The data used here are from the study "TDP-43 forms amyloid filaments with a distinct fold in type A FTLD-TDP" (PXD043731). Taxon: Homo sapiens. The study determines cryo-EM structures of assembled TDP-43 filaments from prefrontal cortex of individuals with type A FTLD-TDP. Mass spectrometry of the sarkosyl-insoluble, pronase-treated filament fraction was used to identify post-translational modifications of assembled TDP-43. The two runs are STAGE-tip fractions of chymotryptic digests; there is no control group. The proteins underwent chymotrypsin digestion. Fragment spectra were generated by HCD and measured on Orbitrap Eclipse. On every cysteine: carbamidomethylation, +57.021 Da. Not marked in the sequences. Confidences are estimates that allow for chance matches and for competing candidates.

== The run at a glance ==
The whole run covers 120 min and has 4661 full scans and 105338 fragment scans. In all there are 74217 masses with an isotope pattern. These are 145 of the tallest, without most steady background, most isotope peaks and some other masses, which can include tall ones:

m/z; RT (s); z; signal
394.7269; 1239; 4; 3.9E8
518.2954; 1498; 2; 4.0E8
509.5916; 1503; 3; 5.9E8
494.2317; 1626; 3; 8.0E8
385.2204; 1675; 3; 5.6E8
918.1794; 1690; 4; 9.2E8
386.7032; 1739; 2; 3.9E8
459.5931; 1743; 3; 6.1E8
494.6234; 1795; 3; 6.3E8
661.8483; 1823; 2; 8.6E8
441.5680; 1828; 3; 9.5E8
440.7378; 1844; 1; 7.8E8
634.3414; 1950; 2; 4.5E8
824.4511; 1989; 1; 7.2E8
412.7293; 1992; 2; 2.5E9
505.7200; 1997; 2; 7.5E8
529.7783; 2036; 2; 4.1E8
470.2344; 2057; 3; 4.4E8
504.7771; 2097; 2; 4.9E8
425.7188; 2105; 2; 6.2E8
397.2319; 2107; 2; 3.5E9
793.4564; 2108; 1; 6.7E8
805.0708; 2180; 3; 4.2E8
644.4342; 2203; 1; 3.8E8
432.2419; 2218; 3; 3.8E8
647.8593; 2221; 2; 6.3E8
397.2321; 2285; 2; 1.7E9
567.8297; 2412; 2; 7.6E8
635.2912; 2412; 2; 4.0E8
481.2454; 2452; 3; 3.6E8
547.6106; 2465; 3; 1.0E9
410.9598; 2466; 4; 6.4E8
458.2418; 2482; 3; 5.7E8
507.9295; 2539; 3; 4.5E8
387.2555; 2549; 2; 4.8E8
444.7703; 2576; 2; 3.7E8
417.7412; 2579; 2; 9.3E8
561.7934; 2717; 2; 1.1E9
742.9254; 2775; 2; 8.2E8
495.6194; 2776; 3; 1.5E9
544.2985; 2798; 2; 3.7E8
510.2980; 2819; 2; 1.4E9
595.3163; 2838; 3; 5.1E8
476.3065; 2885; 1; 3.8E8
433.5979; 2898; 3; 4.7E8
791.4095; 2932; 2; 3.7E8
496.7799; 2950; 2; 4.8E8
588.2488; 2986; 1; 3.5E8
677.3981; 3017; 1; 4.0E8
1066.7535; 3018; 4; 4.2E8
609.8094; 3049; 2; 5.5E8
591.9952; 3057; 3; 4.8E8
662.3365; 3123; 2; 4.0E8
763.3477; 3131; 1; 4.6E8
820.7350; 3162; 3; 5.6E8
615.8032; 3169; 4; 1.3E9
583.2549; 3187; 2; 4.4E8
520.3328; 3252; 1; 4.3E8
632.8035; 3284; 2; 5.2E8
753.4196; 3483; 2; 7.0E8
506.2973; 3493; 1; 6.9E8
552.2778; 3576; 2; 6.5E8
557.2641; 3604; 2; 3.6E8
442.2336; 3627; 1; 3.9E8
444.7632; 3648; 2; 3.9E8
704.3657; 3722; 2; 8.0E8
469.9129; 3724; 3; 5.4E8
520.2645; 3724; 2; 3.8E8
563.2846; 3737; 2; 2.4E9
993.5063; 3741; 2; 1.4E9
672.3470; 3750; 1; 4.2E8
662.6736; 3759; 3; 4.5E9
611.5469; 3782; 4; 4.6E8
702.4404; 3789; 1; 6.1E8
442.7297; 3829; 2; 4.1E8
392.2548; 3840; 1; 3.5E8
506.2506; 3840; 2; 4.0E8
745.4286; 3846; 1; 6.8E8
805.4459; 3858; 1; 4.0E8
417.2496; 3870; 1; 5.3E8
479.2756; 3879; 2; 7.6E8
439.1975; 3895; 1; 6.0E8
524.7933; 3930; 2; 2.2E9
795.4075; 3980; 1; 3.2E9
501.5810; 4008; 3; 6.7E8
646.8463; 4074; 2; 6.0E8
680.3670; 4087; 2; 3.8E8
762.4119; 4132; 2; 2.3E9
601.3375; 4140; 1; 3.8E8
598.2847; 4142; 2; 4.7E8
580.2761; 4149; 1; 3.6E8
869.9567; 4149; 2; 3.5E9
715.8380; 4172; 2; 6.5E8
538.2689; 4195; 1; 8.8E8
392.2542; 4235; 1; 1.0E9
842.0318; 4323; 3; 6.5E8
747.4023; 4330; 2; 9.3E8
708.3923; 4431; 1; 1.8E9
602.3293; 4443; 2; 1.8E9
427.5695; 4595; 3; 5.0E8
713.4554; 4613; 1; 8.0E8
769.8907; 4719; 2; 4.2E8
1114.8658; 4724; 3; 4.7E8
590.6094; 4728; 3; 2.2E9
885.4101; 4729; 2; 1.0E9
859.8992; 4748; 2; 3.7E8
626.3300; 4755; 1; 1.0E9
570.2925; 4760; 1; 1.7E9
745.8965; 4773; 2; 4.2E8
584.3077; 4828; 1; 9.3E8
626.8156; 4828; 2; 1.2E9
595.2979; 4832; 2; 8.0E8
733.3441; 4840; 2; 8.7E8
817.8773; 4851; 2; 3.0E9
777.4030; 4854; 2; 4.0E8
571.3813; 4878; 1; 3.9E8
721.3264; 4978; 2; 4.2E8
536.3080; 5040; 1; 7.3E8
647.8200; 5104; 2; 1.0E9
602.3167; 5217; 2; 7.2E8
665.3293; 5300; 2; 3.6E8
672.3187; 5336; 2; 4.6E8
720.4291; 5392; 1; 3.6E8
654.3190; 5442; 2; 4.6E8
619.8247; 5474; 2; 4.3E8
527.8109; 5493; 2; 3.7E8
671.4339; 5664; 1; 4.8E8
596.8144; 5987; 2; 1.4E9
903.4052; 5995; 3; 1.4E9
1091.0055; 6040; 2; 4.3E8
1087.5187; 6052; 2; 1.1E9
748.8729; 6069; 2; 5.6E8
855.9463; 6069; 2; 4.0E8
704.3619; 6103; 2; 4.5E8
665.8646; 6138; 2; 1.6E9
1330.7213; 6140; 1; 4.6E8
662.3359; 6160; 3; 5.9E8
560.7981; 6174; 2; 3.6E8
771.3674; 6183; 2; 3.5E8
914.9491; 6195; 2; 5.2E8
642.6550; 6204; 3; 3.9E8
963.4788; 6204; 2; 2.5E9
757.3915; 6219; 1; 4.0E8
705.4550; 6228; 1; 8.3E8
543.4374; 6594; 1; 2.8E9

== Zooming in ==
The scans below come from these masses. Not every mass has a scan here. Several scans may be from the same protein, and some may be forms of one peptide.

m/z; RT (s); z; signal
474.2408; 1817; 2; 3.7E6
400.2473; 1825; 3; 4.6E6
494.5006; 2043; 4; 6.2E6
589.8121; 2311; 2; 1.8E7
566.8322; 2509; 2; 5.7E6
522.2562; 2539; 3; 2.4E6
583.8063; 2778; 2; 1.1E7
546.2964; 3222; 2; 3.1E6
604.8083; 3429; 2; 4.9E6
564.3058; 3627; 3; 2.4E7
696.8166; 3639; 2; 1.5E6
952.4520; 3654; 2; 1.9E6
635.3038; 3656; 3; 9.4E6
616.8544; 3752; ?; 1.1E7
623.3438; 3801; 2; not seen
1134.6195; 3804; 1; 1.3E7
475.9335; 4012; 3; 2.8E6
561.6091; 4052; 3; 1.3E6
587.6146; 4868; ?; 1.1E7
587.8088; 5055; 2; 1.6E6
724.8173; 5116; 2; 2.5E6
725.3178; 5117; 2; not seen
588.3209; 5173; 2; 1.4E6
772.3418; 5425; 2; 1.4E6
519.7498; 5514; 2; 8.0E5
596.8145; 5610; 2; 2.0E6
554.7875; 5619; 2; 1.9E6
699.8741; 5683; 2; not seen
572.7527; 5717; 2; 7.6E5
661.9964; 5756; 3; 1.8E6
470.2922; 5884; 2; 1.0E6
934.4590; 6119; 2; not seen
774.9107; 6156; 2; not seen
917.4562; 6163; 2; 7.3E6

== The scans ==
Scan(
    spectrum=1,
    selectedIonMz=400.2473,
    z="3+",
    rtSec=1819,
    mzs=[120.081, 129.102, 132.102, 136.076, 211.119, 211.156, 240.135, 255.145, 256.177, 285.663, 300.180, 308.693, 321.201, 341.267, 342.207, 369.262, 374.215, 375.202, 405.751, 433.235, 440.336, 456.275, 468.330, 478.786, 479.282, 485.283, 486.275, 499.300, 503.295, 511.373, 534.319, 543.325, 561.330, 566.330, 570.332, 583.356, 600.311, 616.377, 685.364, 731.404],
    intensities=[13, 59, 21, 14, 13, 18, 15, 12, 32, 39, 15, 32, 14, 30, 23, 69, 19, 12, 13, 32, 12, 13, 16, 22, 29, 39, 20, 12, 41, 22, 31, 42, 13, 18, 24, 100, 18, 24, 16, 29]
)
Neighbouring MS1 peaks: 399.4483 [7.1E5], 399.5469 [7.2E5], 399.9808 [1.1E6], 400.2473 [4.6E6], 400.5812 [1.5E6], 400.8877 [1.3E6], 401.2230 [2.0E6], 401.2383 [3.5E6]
Possible peptides:
1. RVLVDAREKL	confident
Protein: Guanine nucleotide-binding protein subunit alpha-13 (GNA13, Q14344)
Fragment assignments:
120.08 b2-NH3^2
132.10 y1
256.18 b2
300.18 y5-NH3^2
308.69 y5^2
341.27 a3
369.26 b3
405.75 b7^2
440.34 a4
468.33 b4
485.28 int AREK
534.32 b9^2
566.33 b5-NH3
583.36 b5
616.38 y5
731.40 y6

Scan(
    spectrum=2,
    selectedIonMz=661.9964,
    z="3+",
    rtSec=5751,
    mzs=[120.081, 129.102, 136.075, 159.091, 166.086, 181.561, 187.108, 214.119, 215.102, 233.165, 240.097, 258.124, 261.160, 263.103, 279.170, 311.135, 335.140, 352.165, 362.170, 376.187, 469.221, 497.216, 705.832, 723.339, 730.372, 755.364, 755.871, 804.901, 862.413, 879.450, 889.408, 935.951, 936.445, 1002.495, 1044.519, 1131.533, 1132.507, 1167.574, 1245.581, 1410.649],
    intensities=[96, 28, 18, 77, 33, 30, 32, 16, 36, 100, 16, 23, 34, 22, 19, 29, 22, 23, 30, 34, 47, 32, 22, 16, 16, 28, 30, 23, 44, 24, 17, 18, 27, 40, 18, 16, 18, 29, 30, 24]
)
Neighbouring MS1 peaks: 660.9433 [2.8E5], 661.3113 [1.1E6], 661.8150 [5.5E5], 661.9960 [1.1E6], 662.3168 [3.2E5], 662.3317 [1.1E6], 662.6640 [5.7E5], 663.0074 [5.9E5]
Possible peptides:
1. IFDVVNEGGEKEKMELF	confident
Protein: Ryanodine receptor 2 (RYR2, Q92736)
Fragment assignments:
120.08 immonium F
166.09 y1
187.11 int DV-CO
214.12 int VN
215.10 int DV
233.17 a2
261.16 b2
263.10 int FD
279.17 y2
362.17 int FDV
376.19 b3
705.83 y12^2
755.36 y13^2
755.87 y13^2 13C
804.90 y14^2
862.41 y15^2
935.95 y16^2
936.45 y16^2 13C
1167.57 y10
1410.65 y12

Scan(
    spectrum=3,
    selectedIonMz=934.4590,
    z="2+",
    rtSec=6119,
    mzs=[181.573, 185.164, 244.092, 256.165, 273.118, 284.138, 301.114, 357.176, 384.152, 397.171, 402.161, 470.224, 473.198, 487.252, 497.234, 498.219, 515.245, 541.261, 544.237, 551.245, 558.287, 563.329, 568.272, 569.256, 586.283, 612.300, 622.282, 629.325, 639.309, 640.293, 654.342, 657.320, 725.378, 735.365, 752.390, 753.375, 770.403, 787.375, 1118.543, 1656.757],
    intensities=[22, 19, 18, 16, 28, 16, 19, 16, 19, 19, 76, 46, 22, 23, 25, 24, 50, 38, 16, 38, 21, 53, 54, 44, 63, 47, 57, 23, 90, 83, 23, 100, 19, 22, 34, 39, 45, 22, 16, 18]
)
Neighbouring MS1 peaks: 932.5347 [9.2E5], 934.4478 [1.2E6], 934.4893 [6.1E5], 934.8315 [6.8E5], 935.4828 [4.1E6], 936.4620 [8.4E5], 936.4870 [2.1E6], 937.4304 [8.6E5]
Possible peptides:
1. LVSSSEFDQVLMEDRL	tentative
Protein: Guanine nucleotide-binding protein subunit alpha-13 (GNA13, Q14344), if the peptide is right
Fragment assignments:
185.16 a2
515.25 y4-NH3
1118.54 y9

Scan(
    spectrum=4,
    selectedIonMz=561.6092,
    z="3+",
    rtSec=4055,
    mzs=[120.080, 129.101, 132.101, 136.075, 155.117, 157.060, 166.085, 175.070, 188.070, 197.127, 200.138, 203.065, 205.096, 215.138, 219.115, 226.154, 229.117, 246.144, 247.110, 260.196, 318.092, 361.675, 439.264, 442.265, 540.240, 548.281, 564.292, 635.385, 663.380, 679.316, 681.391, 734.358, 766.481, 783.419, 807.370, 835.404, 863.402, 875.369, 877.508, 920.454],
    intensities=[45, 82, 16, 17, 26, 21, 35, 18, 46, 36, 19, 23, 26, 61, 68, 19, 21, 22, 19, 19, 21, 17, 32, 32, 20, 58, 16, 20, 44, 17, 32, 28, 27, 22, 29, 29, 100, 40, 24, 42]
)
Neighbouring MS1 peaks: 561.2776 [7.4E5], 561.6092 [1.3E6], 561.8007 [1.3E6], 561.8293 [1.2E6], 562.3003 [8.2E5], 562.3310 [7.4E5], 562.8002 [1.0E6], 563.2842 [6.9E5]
Possible peptides:
1. SDDFVAKLQDNQRF	confident
Protein: Ryanodine receptor 2 (RYR2, Q92736)
Fragment assignments:
120.08 immonium F
166.09 y1
175.07 a2
203.07 b2
318.09 b3
679.32 y5
807.37 y6
920.45 y7

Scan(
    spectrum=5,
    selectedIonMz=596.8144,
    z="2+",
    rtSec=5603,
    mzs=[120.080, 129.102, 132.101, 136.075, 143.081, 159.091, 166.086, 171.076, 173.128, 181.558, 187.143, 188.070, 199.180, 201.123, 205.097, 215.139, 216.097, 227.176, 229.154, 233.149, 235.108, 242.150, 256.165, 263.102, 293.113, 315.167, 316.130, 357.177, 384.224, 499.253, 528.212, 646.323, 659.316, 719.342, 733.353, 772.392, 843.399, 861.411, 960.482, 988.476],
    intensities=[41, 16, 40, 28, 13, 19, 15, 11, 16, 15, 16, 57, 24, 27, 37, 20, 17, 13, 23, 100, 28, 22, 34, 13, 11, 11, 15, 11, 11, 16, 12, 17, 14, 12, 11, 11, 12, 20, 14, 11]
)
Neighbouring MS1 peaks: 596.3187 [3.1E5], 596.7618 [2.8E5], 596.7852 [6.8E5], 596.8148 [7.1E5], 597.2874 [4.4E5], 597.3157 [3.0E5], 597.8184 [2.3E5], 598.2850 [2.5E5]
Possible peptides:
1. AALQDFSQVTL	confident
Protein: Cytoplasmic FMR1-interacting protein 1 (CYFIP1, Q7L576)
Fragment assignments:
120.08 immonium F
132.10 y1
143.08 b2
173.13 int VT-CO
201.12 int VT
215.14 y2-H2O
216.10 int SQ
233.15 y2
235.11 int FS
242.15 int LQ
256.17 b3
263.10 int DF
315.17 int SQV
357.18 int LQD
384.22 b4
499.25 b5
646.32 b6
733.35 b7
843.40 b8-H2O
861.41 b8
960.48 b9

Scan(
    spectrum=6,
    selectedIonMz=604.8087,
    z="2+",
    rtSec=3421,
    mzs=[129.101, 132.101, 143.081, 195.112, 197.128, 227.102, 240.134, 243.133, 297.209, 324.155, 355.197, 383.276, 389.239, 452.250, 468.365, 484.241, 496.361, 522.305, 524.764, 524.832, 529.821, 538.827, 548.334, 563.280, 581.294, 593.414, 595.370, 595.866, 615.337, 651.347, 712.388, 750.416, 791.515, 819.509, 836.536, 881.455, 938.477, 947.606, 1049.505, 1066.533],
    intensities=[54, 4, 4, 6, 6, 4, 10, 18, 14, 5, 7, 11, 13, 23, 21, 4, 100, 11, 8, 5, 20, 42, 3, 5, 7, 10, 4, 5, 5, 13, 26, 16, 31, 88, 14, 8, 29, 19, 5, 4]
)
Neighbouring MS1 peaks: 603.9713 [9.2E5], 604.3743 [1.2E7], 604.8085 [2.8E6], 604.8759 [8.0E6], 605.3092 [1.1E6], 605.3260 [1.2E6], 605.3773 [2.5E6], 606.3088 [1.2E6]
Possible peptides:
1. AAQGMVETRVF	fairly confident
Protein: Guanine nucleotide-binding protein subunit alpha-13 (GNA13, Q14344)
Fragment assignments:
143.08 b2
522.31 y4
524.76 y9-H2O^2
651.35 y5
750.42 y6
881.46 y7
938.48 y8
1049.51 y9-NH3
1066.53 y9

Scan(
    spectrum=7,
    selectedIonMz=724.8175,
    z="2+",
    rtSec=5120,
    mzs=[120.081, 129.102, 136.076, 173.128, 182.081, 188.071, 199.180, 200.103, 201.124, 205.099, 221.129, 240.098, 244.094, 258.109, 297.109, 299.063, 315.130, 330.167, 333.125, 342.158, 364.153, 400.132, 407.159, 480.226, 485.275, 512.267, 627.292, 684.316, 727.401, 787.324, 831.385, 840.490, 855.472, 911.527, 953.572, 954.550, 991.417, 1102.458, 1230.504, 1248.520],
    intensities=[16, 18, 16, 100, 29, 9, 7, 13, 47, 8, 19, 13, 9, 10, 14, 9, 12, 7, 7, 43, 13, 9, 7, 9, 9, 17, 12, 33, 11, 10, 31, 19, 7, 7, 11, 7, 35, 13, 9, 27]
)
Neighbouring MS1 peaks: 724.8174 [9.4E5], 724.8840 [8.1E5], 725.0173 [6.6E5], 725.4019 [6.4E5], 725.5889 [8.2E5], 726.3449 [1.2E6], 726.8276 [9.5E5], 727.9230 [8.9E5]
Possible peptides:
1. TVEQCFGDGLHW	confident
Protein: Cytoplasmic FMR1-interacting protein 1 (CYFIP1, Q7L576)
Fragment assignments:
120.08 immonium F
173.13 a2
201.12 b2
205.10 y1
240.10 int EQ-H2O
258.11 int EQ
330.17 b3
342.16 y2
512.27 y4
627.29 y5
684.32 y6
831.39 y7
991.42 y8
1102.46 y9-NH3
1230.50 y10-H2O
1248.52 y10

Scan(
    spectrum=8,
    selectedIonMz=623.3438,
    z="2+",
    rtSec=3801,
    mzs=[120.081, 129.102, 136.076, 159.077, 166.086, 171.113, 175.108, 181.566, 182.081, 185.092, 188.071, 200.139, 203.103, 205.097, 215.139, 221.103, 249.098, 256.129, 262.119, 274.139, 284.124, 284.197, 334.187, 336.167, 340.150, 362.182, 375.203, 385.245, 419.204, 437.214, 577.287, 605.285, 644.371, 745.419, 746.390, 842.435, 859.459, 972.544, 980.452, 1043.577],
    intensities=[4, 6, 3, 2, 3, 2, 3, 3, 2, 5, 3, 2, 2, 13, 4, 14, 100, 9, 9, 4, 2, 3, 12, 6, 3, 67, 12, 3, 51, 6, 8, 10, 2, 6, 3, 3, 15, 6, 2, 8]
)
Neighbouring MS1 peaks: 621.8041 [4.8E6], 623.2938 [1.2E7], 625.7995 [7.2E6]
Possible peptides:
1. TTAINTENIRL	fairly confident
Protein: Guanine nucleotide-binding protein subunit alpha-13 (GNA13, Q14344)
Fragment assignments:
175.11 a2
185.09 b2-H2O
203.10 b2
256.13 b3-H2O
274.14 b3
644.37 y5
745.42 y6
842.44 y7-NH3
859.46 y7
972.54 y8
1043.58 y9

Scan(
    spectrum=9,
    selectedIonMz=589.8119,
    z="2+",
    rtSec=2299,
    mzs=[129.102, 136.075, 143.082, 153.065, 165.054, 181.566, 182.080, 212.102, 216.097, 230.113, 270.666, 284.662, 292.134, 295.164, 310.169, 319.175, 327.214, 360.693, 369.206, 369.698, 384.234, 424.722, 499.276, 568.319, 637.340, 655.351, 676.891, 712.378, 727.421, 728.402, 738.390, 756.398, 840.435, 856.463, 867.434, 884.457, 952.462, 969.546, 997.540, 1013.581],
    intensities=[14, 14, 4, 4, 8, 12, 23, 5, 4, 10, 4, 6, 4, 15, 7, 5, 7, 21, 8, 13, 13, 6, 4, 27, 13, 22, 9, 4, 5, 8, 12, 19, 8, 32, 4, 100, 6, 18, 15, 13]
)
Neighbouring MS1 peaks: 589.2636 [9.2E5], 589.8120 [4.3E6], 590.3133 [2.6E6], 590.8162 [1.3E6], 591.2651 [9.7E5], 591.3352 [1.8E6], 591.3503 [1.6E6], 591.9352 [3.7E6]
Possible peptides:
1. RAVGPSSTQLY	confident
Protein: Cytoplasmic FMR1-interacting protein 1 (CYFIP1, Q7L576)
Fragment assignments:
136.08 immonium Y
182.08 y1
212.10 int TQ-H2O
230.11 int TQ
284.66 b6^2
295.16 y2
319.18 b7-H2O^2
327.21 b3
369.70 b8-H2O^2
384.23 b4
499.28 b10^2
568.32 b6
637.34 b7-H2O
655.35 b7
728.40 a8
738.39 b8-H2O
756.40 b8
856.46 a9
867.43 b9-NH3
884.46 b9
969.55 a10
997.54 b10

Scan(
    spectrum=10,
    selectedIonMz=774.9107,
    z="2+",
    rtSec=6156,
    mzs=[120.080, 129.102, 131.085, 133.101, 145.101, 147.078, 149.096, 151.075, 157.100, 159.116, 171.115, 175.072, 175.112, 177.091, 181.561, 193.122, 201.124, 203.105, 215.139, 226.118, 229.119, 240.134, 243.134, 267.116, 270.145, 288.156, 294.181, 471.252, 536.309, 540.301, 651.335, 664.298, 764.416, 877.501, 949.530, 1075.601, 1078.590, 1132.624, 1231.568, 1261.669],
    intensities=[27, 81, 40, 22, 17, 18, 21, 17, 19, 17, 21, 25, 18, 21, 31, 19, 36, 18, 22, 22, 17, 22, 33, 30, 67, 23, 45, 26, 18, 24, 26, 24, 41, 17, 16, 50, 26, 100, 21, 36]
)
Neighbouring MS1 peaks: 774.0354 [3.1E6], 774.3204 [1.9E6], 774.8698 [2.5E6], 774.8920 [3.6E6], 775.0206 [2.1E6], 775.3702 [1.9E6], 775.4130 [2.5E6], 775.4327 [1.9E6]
Possible peptides:
1. SSLEGPTILDIEKF	confident
Protein: Cytoplasmic FMR1-interacting protein 1 (CYFIP1, Q7L576)
Fragment assignments:
120.08 immonium F
147.08 a2
175.07 b2
201.12 int SL
215.14 int TI
229.12 int LD
243.13 int LE
270.15 b3-H2O
288.16 b3
294.18 y2
536.31 y4
540.30 int PTILD
651.34 y5
764.42 y6
877.50 y7
1075.60 y9
1132.62 y10
1261.67 y11

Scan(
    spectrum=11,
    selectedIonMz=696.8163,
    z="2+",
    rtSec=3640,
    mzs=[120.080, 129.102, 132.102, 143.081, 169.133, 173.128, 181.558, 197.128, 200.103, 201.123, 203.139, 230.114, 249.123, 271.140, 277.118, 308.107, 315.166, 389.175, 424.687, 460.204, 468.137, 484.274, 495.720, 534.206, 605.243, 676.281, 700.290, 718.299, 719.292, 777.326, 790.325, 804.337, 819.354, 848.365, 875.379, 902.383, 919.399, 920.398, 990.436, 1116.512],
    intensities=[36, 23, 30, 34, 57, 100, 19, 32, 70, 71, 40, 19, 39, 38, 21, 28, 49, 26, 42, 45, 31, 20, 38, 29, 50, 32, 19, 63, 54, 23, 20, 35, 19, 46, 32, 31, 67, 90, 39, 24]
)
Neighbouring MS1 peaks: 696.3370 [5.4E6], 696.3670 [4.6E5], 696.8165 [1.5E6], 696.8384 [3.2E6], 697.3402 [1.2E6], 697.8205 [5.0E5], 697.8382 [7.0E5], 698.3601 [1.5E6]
Possible peptides:
1. FEPVTTPCGHTF	fairly confident
Protein: LON peptidase N-terminal domain and RING finger protein 2 (LONRF2, Q1L5Z9)
Fragment assignments:
120.08 immonium F
249.12 a2
277.12 b2
700.29 y6-H2O
718.30 y6
819.35 y7
902.38 y8-H2O
920.40 y8
1116.51 y10

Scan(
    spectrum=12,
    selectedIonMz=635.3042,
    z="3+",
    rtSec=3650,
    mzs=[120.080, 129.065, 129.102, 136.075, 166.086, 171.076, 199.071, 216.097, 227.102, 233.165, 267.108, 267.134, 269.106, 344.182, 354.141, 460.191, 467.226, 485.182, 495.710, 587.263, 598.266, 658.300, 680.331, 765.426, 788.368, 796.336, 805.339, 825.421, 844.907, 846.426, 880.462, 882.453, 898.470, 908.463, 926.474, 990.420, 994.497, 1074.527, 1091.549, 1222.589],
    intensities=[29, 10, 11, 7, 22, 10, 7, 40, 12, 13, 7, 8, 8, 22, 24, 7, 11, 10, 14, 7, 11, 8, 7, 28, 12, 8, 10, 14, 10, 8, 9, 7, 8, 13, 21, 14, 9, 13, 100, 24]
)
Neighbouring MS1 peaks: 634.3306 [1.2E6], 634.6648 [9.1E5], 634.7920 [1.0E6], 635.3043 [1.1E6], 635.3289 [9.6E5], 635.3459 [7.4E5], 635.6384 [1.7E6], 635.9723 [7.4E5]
Possible peptides:
1. TNLSEHMPNDTRLQTF	confident
Protein: Ryanodine receptor 2 (RYR2, Q92736)
Fragment assignments:
120.08 immonium F
166.09 y1
199.07 b2-NH3
216.10 b2
267.11 int EH
267.13 y2
269.11 int HM
354.14 int SEH
467.23 int LSEH
485.18 int SEHM
680.33 y11^2
765.43 y6
788.37 y13^2
796.34 b7-NH3
844.91 y14^2
994.50 y8
1074.53 y9-NH3
1091.55 y9
1222.59 y10

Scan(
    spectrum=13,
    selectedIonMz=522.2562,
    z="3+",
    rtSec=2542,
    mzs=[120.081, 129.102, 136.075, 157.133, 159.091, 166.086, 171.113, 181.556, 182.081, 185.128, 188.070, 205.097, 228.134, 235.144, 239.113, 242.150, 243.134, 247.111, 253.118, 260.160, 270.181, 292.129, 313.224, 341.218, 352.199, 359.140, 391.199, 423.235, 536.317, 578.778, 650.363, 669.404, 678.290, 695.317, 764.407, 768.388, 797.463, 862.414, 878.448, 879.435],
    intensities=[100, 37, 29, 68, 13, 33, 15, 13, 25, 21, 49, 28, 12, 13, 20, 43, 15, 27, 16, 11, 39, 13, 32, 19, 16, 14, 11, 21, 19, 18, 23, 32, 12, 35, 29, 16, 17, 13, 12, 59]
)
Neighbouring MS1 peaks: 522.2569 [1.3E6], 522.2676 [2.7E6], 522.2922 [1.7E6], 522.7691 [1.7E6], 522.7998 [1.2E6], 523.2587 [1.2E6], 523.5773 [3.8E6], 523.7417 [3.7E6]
Possible peptides:
1. AALHDSVHQQSVSW	tentative
Protein: LON peptidase N-terminal domain and RING finger protein 2 (LONRF2, Q1L5Z9), if the peptide is right
Fragment assignments:
159.09 immonium W
205.10 y1
292.13 y2
391.20 y3
578.78 b11-H2O^2

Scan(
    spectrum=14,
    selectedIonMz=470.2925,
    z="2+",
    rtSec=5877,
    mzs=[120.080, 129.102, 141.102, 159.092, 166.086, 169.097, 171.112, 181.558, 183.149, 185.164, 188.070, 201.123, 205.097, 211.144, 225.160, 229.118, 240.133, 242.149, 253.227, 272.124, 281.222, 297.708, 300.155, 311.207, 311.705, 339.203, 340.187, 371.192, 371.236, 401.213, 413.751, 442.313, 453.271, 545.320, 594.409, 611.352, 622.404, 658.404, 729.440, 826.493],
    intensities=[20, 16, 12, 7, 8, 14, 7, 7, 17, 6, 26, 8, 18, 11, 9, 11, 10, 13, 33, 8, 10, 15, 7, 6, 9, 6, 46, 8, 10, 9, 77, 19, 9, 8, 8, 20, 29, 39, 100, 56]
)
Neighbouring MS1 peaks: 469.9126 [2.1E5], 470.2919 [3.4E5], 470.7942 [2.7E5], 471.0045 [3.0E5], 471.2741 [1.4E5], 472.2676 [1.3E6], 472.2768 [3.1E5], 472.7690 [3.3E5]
Possible peptides:
1. LPAIRALW	confident
Protein: Guanine nucleotide-binding protein subunit alpha-13 (GNA13, Q14344)
Fragment assignments:
141.10 int PA-CO
159.09 immonium W
169.10 int PA
183.15 a2
205.10 y1
211.14 b2
311.71 b6^2
413.75 y7^2
545.32 y4
594.41 a6
622.40 b6
658.40 y5
729.44 y6
826.49 y7

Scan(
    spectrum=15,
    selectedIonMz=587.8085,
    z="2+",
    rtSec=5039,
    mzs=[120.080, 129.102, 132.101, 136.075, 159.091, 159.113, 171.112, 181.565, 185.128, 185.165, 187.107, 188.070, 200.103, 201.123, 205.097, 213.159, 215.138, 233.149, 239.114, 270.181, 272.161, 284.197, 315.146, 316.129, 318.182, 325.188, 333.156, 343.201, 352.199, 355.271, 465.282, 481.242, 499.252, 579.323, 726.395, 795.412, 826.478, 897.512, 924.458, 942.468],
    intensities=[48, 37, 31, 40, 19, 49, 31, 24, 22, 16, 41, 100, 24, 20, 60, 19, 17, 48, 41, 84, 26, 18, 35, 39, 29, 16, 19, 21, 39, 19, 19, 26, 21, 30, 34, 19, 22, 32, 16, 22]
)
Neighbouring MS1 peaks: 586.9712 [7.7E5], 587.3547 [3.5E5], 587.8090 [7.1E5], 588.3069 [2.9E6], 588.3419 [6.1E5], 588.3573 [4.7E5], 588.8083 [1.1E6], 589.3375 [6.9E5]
Possible peptides:
1. THLINFSETL	confident
Protein: Cytoplasmic FMR1-interacting protein 1 (CYFIP1, Q7L576)
Fragment assignments:
120.08 immonium F
132.10 y1
215.14 y2-H2O
233.15 y2
239.11 b2
352.20 b3
465.28 b4
579.32 b5
726.40 b6
795.41 b7-H2O
924.46 b8-H2O
942.47 b8

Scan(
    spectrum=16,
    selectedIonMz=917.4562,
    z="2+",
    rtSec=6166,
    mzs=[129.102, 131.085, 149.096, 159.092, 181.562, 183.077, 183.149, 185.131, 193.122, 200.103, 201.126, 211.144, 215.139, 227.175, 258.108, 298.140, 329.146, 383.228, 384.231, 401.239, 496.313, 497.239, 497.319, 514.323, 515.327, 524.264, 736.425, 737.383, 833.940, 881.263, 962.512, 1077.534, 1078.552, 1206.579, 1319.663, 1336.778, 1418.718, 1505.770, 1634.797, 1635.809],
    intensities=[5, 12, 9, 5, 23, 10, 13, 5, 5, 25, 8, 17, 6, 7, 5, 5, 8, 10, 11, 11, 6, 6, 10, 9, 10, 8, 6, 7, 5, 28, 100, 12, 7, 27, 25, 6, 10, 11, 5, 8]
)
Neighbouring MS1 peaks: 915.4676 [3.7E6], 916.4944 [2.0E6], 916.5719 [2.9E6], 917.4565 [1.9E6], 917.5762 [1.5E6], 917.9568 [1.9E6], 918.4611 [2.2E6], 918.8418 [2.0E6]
Possible peptides:
1. AQESVIEDPELVRAMF	confident
Protein: Ryanodine receptor 2 (RYR2, Q92736)
Fragment assignments:
183.08 b2-NH3
200.10 b2
258.11 int QE
329.15 b3
497.24 b5-H2O
524.26 y4
736.43 y6
962.51 y8
1077.53 y9
1206.58 y10
1319.66 y11
1418.72 y12
1505.77 y13
1634.80 y14
1635.81 y14 13C

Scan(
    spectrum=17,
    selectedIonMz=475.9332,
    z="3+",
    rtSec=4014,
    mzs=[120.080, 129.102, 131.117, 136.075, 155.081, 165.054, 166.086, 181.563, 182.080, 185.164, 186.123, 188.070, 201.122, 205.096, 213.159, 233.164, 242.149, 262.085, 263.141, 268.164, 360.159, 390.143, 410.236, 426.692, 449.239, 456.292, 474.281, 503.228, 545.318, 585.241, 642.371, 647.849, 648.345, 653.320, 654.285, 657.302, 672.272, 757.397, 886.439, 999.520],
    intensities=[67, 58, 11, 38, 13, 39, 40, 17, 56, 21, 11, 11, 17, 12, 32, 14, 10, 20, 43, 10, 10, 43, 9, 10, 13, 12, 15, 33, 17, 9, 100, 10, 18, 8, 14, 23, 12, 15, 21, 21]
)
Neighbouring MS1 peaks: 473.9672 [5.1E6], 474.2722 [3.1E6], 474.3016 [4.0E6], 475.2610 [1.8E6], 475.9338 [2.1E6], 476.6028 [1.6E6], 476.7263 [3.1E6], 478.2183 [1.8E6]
Possible peptides:
1. LQGKLEDPAIRW	confident
Protein: Ryanodine receptor 2 (RYR2, Q92736)
Fragment assignments:
205.10 y1
242.15 b2
410.24 b4-NH3
474.28 y3
545.32 y4
642.37 y5
647.85 y11-H2O^2
648.35 y11-NH3^2
757.40 y6
886.44 y7
999.52 y8

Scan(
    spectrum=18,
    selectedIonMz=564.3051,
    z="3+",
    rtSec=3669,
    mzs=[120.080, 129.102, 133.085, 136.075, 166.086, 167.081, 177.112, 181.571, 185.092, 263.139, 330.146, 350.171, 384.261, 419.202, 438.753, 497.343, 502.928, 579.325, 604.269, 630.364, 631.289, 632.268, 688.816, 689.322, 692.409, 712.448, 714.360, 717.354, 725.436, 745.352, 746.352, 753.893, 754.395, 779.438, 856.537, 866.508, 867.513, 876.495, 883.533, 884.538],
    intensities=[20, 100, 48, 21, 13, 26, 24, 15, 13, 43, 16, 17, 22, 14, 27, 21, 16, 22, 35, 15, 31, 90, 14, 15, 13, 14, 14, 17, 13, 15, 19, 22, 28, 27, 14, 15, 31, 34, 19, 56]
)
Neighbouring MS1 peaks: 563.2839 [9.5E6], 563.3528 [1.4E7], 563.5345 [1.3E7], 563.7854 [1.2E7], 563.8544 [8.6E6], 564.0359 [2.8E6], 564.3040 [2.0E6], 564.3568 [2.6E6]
Possible peptides:
1. KDLELDTPSIEKRF	fairly confident
Protein: Ryanodine receptor 2 (RYR2, Q92736)
Fragment assignments:
120.08 immonium F
166.09 y1
438.75 y7^2
579.33 y4
692.41 y5
714.36 b6
754.40 b13-H2O^2
779.44 y6
876.50 y7

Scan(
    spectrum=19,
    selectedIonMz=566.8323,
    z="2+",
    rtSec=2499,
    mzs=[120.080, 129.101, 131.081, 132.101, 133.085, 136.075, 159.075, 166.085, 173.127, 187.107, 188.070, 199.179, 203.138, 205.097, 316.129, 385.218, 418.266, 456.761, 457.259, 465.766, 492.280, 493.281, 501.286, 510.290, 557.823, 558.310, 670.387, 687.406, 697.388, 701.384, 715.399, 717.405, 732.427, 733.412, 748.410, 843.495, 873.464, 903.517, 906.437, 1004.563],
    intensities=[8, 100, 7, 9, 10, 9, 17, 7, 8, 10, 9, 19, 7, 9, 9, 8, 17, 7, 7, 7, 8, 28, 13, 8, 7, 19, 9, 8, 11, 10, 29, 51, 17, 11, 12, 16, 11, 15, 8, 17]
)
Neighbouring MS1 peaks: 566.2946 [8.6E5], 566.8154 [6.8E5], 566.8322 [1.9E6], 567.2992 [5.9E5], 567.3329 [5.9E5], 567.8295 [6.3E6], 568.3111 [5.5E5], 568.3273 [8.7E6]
Possible peptides:
1. KTGLESVKSAL	confident
Protein: Ryanodine receptor 2 (RYR2, Q92736)
Fragment assignments:
132.10 y1
203.14 y2
418.27 y4
456.76 b9-H2O^2
457.26 b9-H2O^2 13C
465.77 b9^2
492.28 b10-H2O^2
501.29 b10^2
557.82 p-H2O^2
687.41 a7
697.39 b7-H2O
715.40 b7
733.41 y7
843.50 b8
903.52 y9
1004.56 y10

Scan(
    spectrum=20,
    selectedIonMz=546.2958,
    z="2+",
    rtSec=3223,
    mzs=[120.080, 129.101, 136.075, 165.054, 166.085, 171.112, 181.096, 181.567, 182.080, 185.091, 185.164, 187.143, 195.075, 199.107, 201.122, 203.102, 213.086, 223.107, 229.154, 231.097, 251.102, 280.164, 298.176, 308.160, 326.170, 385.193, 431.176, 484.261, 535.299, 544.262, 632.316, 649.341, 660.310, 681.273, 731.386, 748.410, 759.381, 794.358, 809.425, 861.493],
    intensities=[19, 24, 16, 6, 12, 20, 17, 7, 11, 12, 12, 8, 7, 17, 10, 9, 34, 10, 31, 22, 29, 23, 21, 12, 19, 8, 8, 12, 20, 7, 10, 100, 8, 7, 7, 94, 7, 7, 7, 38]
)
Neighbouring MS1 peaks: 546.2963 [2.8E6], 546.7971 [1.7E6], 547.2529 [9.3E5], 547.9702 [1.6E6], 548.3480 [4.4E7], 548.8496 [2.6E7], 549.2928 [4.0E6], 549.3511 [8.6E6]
Possible peptides:
1. ETIVNNRVF	confident
Protein: Guanine nucleotide-binding protein subunit alpha-13 (GNA13, Q14344)
Fragment assignments:
120.08 immonium F
166.09 y1
203.10 a2
213.09 b2-H2O
231.10 b2
326.17 b3-H2O
385.19 int NNR
484.26 int VNNR
535.30 y4
632.32 y5-NH3
649.34 y5
731.39 y6-NH3
748.41 y6
809.43 b7-H2O
861.49 y7

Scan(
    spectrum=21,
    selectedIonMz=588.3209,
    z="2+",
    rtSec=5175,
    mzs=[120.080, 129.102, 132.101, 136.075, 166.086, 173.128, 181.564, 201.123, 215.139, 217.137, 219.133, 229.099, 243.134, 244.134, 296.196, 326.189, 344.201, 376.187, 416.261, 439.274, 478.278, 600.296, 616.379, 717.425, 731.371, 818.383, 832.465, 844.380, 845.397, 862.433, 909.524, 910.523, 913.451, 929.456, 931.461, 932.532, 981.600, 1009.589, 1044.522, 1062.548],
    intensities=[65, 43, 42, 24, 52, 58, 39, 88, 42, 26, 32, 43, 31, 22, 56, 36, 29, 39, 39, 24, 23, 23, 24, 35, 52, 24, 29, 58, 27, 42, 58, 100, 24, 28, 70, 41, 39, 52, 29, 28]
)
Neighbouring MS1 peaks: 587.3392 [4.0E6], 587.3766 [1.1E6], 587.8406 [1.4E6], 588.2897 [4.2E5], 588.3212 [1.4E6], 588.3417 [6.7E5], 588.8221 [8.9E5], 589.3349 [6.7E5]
Possible peptides:
1. LSLMEDKNLL	confident
Protein: Ryanodine receptor 2 (RYR2, Q92736)
Fragment assignments:
132.10 y1
173.13 a2
201.12 b2
296.20 b3-H2O
845.40 y7-NH3
862.43 y7
913.45 b8-H2O
931.46 b8
1062.55 y9

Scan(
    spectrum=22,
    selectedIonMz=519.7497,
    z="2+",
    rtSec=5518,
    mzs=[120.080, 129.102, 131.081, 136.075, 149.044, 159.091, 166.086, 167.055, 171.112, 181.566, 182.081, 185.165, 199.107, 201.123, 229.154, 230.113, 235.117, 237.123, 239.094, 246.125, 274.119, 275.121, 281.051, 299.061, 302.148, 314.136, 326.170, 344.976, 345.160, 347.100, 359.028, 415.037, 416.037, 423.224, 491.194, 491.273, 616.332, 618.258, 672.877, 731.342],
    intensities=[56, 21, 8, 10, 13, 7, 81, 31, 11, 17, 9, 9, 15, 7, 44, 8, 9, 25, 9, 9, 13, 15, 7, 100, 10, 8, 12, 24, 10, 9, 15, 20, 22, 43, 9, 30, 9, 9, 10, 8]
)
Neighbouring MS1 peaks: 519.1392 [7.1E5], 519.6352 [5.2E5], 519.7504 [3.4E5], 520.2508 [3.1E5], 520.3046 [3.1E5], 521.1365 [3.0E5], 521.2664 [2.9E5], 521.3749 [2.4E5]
Possible peptides:
1. TLQDCLAAF	tentative
2. SALGECLAAF	doubtful
Fragment assignments for the leading candidate:
120.08 immonium F
166.09 y1
237.12 y2
326.17 b3-NH3
345.16 int CLA
618.26 b5
731.34 b6

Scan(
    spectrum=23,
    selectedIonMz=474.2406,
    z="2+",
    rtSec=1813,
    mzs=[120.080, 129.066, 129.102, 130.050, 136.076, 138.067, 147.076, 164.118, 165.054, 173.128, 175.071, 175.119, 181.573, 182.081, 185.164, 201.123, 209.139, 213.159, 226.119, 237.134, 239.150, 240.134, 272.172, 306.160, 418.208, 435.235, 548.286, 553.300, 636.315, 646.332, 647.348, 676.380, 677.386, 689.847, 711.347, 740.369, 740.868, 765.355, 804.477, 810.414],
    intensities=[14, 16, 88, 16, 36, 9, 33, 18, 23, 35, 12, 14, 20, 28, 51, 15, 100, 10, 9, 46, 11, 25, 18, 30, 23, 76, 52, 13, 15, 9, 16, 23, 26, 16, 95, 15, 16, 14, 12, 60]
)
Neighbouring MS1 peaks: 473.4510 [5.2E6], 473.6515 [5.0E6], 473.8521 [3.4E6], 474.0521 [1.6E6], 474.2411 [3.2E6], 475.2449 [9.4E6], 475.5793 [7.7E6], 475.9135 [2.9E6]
Possible peptides:
1. HVFEPRY	confident
Protein: LON peptidase N-terminal domain and RING finger protein 2 (LONRF2, Q1L5Z9) (or a close relative)
Fragment assignments:
120.08 immonium F
136.08 immonium Y
182.08 y1
209.14 a2
237.13 b2
418.21 y3-NH3
435.24 y3
711.35 y5
810.41 y6

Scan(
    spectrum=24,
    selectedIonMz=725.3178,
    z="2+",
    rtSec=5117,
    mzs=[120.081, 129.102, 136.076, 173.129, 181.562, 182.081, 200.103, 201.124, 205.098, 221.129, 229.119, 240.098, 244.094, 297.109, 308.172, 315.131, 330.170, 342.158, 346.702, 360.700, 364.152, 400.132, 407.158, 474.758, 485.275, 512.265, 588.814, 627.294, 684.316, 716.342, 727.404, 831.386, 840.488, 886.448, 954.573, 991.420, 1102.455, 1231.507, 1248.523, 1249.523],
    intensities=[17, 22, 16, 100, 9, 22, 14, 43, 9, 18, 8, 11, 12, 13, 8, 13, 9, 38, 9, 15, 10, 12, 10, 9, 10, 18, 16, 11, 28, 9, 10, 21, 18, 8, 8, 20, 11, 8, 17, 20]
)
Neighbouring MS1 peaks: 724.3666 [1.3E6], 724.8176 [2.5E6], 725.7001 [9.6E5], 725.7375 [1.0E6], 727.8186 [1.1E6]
Possible peptides:
1. TVEQCFGDGLHW as its M+1 isotope	confident
Protein: Cytoplasmic FMR1-interacting protein 1 (CYFIP1, Q7L576)
Fragment assignments:
120.08 immonium F
173.13 a2
201.12 b2
205.10 y1
229.12 int VE
308.17 int GLH
330.17 b3
342.16 y2
512.27 y4
627.29 y5
684.32 y6
831.39 y7
991.42 y8
1102.46 y9-NH3
1231.51 y10-NH3
1248.52 y10
1249.52 y10 13C

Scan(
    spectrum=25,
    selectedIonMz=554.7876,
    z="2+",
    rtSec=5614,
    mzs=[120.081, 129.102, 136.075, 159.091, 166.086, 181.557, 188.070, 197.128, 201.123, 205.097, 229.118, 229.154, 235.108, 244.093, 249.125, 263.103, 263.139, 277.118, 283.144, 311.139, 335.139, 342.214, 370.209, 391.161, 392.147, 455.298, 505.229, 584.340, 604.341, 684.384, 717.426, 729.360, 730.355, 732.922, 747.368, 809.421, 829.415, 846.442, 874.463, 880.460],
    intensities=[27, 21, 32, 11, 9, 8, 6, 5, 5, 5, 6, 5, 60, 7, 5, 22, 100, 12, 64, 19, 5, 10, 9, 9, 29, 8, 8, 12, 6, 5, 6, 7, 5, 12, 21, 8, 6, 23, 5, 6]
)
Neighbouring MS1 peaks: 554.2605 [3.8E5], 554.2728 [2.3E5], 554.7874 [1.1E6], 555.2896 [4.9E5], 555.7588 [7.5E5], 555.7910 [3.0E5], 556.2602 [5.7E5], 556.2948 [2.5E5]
Possible peptides:
1. DFEIKNVPF	confident
Protein: Guanine nucleotide-binding protein subunit alpha-13 (GNA13, Q14344)
Fragment assignments:
120.08 immonium F
166.09 y1
197.13 int VP
235.11 a2
249.13 int FE-CO
263.10 b2
263.14 y2
277.12 int FE
342.21 int KNV
392.15 b3
455.30 int IKNV
505.23 b4
604.34 y5
717.43 y6
729.36 b6-H2O
747.37 b6
829.42 b7-NH3
846.44 b7

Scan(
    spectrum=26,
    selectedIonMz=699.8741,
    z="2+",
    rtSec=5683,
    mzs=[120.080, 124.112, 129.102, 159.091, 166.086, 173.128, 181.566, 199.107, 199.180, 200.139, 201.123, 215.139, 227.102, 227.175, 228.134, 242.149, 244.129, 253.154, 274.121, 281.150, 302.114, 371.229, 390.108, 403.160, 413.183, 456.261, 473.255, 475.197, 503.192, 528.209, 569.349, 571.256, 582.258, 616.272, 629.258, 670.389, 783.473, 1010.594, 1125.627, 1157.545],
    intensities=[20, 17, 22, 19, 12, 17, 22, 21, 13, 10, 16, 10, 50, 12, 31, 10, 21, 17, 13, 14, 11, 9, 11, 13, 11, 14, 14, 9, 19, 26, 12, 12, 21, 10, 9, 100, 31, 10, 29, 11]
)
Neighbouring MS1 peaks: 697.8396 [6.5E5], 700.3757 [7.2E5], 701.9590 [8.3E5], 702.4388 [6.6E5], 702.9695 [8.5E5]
Possible peptides:
1. ICDNLLPGRDLL	fairly confident
Protein: Ryanodine receptor 2 (RYR2, Q92736)
Fragment assignments:
227.18 y2-H2O
274.12 b2
390.11 int CDN
475.20 a4
503.19 b4
616.27 b5
670.39 y6
783.47 y7
1010.59 y9
1125.63 y10

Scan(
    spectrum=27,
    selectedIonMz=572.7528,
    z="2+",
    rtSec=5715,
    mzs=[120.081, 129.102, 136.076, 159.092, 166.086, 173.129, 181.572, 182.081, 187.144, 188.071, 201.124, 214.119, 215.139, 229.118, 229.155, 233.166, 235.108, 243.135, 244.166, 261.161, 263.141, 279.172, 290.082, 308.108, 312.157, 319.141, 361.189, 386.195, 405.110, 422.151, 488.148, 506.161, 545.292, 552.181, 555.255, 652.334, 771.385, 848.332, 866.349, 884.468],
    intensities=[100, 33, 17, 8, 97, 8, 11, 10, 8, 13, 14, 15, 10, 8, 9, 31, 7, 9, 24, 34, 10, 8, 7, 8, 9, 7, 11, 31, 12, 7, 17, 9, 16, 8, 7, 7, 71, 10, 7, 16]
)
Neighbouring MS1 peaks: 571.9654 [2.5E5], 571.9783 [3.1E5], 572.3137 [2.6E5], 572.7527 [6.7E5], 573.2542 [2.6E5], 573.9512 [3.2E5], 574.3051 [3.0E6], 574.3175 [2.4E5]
Possible peptides:
1. VNFCEDTIF	confident
Protein: Ryanodine receptor 2 (RYR2, Q92736) (or a close relative)
Fragment assignments:
120.08 immonium F
166.09 y1
214.12 b2
261.16 y2-H2O
279.17 y2
361.19 b3
405.11 int CED
422.15 int NFC
506.16 int CEDT
552.18 int FCED
848.33 b7-H2O
866.35 b7

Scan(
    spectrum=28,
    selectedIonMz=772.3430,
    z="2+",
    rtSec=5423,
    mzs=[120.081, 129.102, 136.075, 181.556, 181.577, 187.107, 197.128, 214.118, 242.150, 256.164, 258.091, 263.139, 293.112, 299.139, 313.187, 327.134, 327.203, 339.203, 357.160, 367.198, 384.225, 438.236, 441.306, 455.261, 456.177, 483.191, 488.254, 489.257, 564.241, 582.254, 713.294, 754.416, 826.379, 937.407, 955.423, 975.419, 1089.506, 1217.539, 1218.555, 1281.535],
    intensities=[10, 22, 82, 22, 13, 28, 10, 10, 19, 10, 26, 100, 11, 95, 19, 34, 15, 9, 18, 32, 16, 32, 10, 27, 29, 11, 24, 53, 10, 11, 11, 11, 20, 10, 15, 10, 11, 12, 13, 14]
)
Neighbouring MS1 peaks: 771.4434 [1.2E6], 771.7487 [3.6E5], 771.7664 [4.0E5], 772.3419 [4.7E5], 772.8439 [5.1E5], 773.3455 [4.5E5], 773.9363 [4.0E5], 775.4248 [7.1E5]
Possible peptides:
1. YYELMVDHTEPF	fairly confident
Protein: Ryanodine receptor 2 (RYR2, Q92736)
Fragment assignments:
120.08 immonium F
136.08 immonium Y
263.14 y2
293.11 int YE
299.14 a2
327.13 b2
456.18 b3
826.38 y7-H2O
975.42 y8
1217.54 y10
1281.54 b10

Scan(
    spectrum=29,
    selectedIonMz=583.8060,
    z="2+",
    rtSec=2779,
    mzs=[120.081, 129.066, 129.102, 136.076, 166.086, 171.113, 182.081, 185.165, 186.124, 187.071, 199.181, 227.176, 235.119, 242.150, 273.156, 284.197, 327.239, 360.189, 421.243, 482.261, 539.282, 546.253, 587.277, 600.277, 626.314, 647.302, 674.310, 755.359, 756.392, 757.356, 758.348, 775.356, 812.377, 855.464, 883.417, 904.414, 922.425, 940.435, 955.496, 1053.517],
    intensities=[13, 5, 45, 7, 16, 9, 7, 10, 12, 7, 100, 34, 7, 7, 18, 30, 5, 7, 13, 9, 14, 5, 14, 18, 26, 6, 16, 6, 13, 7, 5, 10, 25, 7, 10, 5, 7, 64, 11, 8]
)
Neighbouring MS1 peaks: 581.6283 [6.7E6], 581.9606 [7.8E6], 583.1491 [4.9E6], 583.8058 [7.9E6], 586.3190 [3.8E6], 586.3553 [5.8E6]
Possible peptides:
1. LLGAGESGKSTF	confident
Protein: Guanine nucleotide-binding protein subunit alpha-13 (GNA13, Q14344) (or a close relative)
Fragment assignments:
120.08 immonium F
129.07 int GA
166.09 y1
171.11 int LG
186.12 int GK
187.07 int GE
199.18 a2
227.18 b2
242.15 int LGA
273.16 int SGK
284.20 b3
360.19 int SGKS
482.26 y4
539.28 y5
626.31 y6
755.36 y7
812.38 y8
883.42 y9
922.43 y10-H2O
940.44 y10
1053.52 y11

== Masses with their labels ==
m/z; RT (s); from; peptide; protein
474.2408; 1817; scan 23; HVFEPRY; LONRF2 (or a close relative)
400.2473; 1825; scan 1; RVLVDAREKL; GNA13
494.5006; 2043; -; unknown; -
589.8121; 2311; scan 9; RAVGPSSTQLY; CYFIP1
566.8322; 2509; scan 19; KTGLESVKSAL; RYR2
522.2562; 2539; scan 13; AALHDSVHQQSVSW (uncertain); LONRF2, if the peptide is right
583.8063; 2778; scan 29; LLGAGESGKSTF; GNA13 (or a close relative)
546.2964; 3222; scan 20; ETIVNNRVF; GNA13
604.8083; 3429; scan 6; AAQGMVETRVF; GNA13
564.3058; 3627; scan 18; KDLELDTPSIEKRF; RYR2
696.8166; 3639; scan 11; FEPVTTPCGHTF; LONRF2
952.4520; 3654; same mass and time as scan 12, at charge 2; TNLSEHMPNDTRLQTF; RYR2
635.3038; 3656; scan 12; TNLSEHMPNDTRLQTF; RYR2
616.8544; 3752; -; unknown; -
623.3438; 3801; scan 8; TTAINTENIRL; GNA13
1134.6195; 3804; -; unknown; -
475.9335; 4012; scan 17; LQGKLEDPAIRW; RYR2
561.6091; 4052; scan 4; SDDFVAKLQDNQRF; RYR2
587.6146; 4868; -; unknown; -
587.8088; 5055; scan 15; THLINFSETL; CYFIP1
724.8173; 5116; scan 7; TVEQCFGDGLHW; CYFIP1
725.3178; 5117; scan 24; TVEQCFGDGLHW as its M+1 isotope; CYFIP1
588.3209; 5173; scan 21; LSLMEDKNLL; RYR2
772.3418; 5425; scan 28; YYELMVDHTEPF; RYR2
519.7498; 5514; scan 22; TLQDCLAAF (uncertain); -
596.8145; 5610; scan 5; AALQDFSQVTL; CYFIP1
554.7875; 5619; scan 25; DFEIKNVPF; GNA13
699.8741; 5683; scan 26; ICDNLLPGRDLL; RYR2
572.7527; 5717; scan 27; VNFCEDTIF; RYR2 (or a close relative)
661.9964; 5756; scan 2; IFDVVNEGGEKEKMELF; RYR2
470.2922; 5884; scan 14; LPAIRALW; GNA13
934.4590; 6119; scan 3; LVSSSEFDQVLMEDRL (uncertain); GNA13, if the peptide is right
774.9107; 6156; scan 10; SSLEGPTILDIEKF; CYFIP1
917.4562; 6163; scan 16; AQESVIEDPELVRAMF; RYR2

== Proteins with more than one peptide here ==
- Scans 1, 6, 8, 14, 20, 25 and 29: 7 peptides of Guanine nucleotide-binding protein subunit alpha-13 (GNA13, Q14344). These scans cover residues 53-64, 97-106, 132-142, 146-153, 210-218, 273-281 and 347-357 of its 377 residues. 1 of the peptides could also come from a close relative. Scan 3 may belong here too.
- Scans 2, 4, 12, 16, 17, 18, 19, 21, 26, 27 and 28: 11 peptides of Ryanodine receptor 2 (RYR2, Q92736). These scans cover residues 306-315, 632-643, 674-685, 1929-1942, 2070-2085, 2908-2921, 3047-3057, 3515-3526, 4103-4118 and 4173-4198 of its 4967 residues. 1 of the peptides could also come from a close relative.
- Scans 5, 7, 9, 10, 15 and 24: 5 peptides of Cytoplasmic FMR1-interacting protein 1 (CYFIP1, Q7L576). These scans cover residues 482-492, 550-560, 582-595, 603-612 and 1148-1159 of its 1253 residues.
- Scans 11 and 23: 2 peptides of LON peptidase N-terminal domain and RING finger protein 2 (LONRF2, Q1L5Z9). These scans cover residues 457-468 and 555-561 of its 754 residues. 1 of the peptides could also come from a close relative. Scan 13 may belong here too.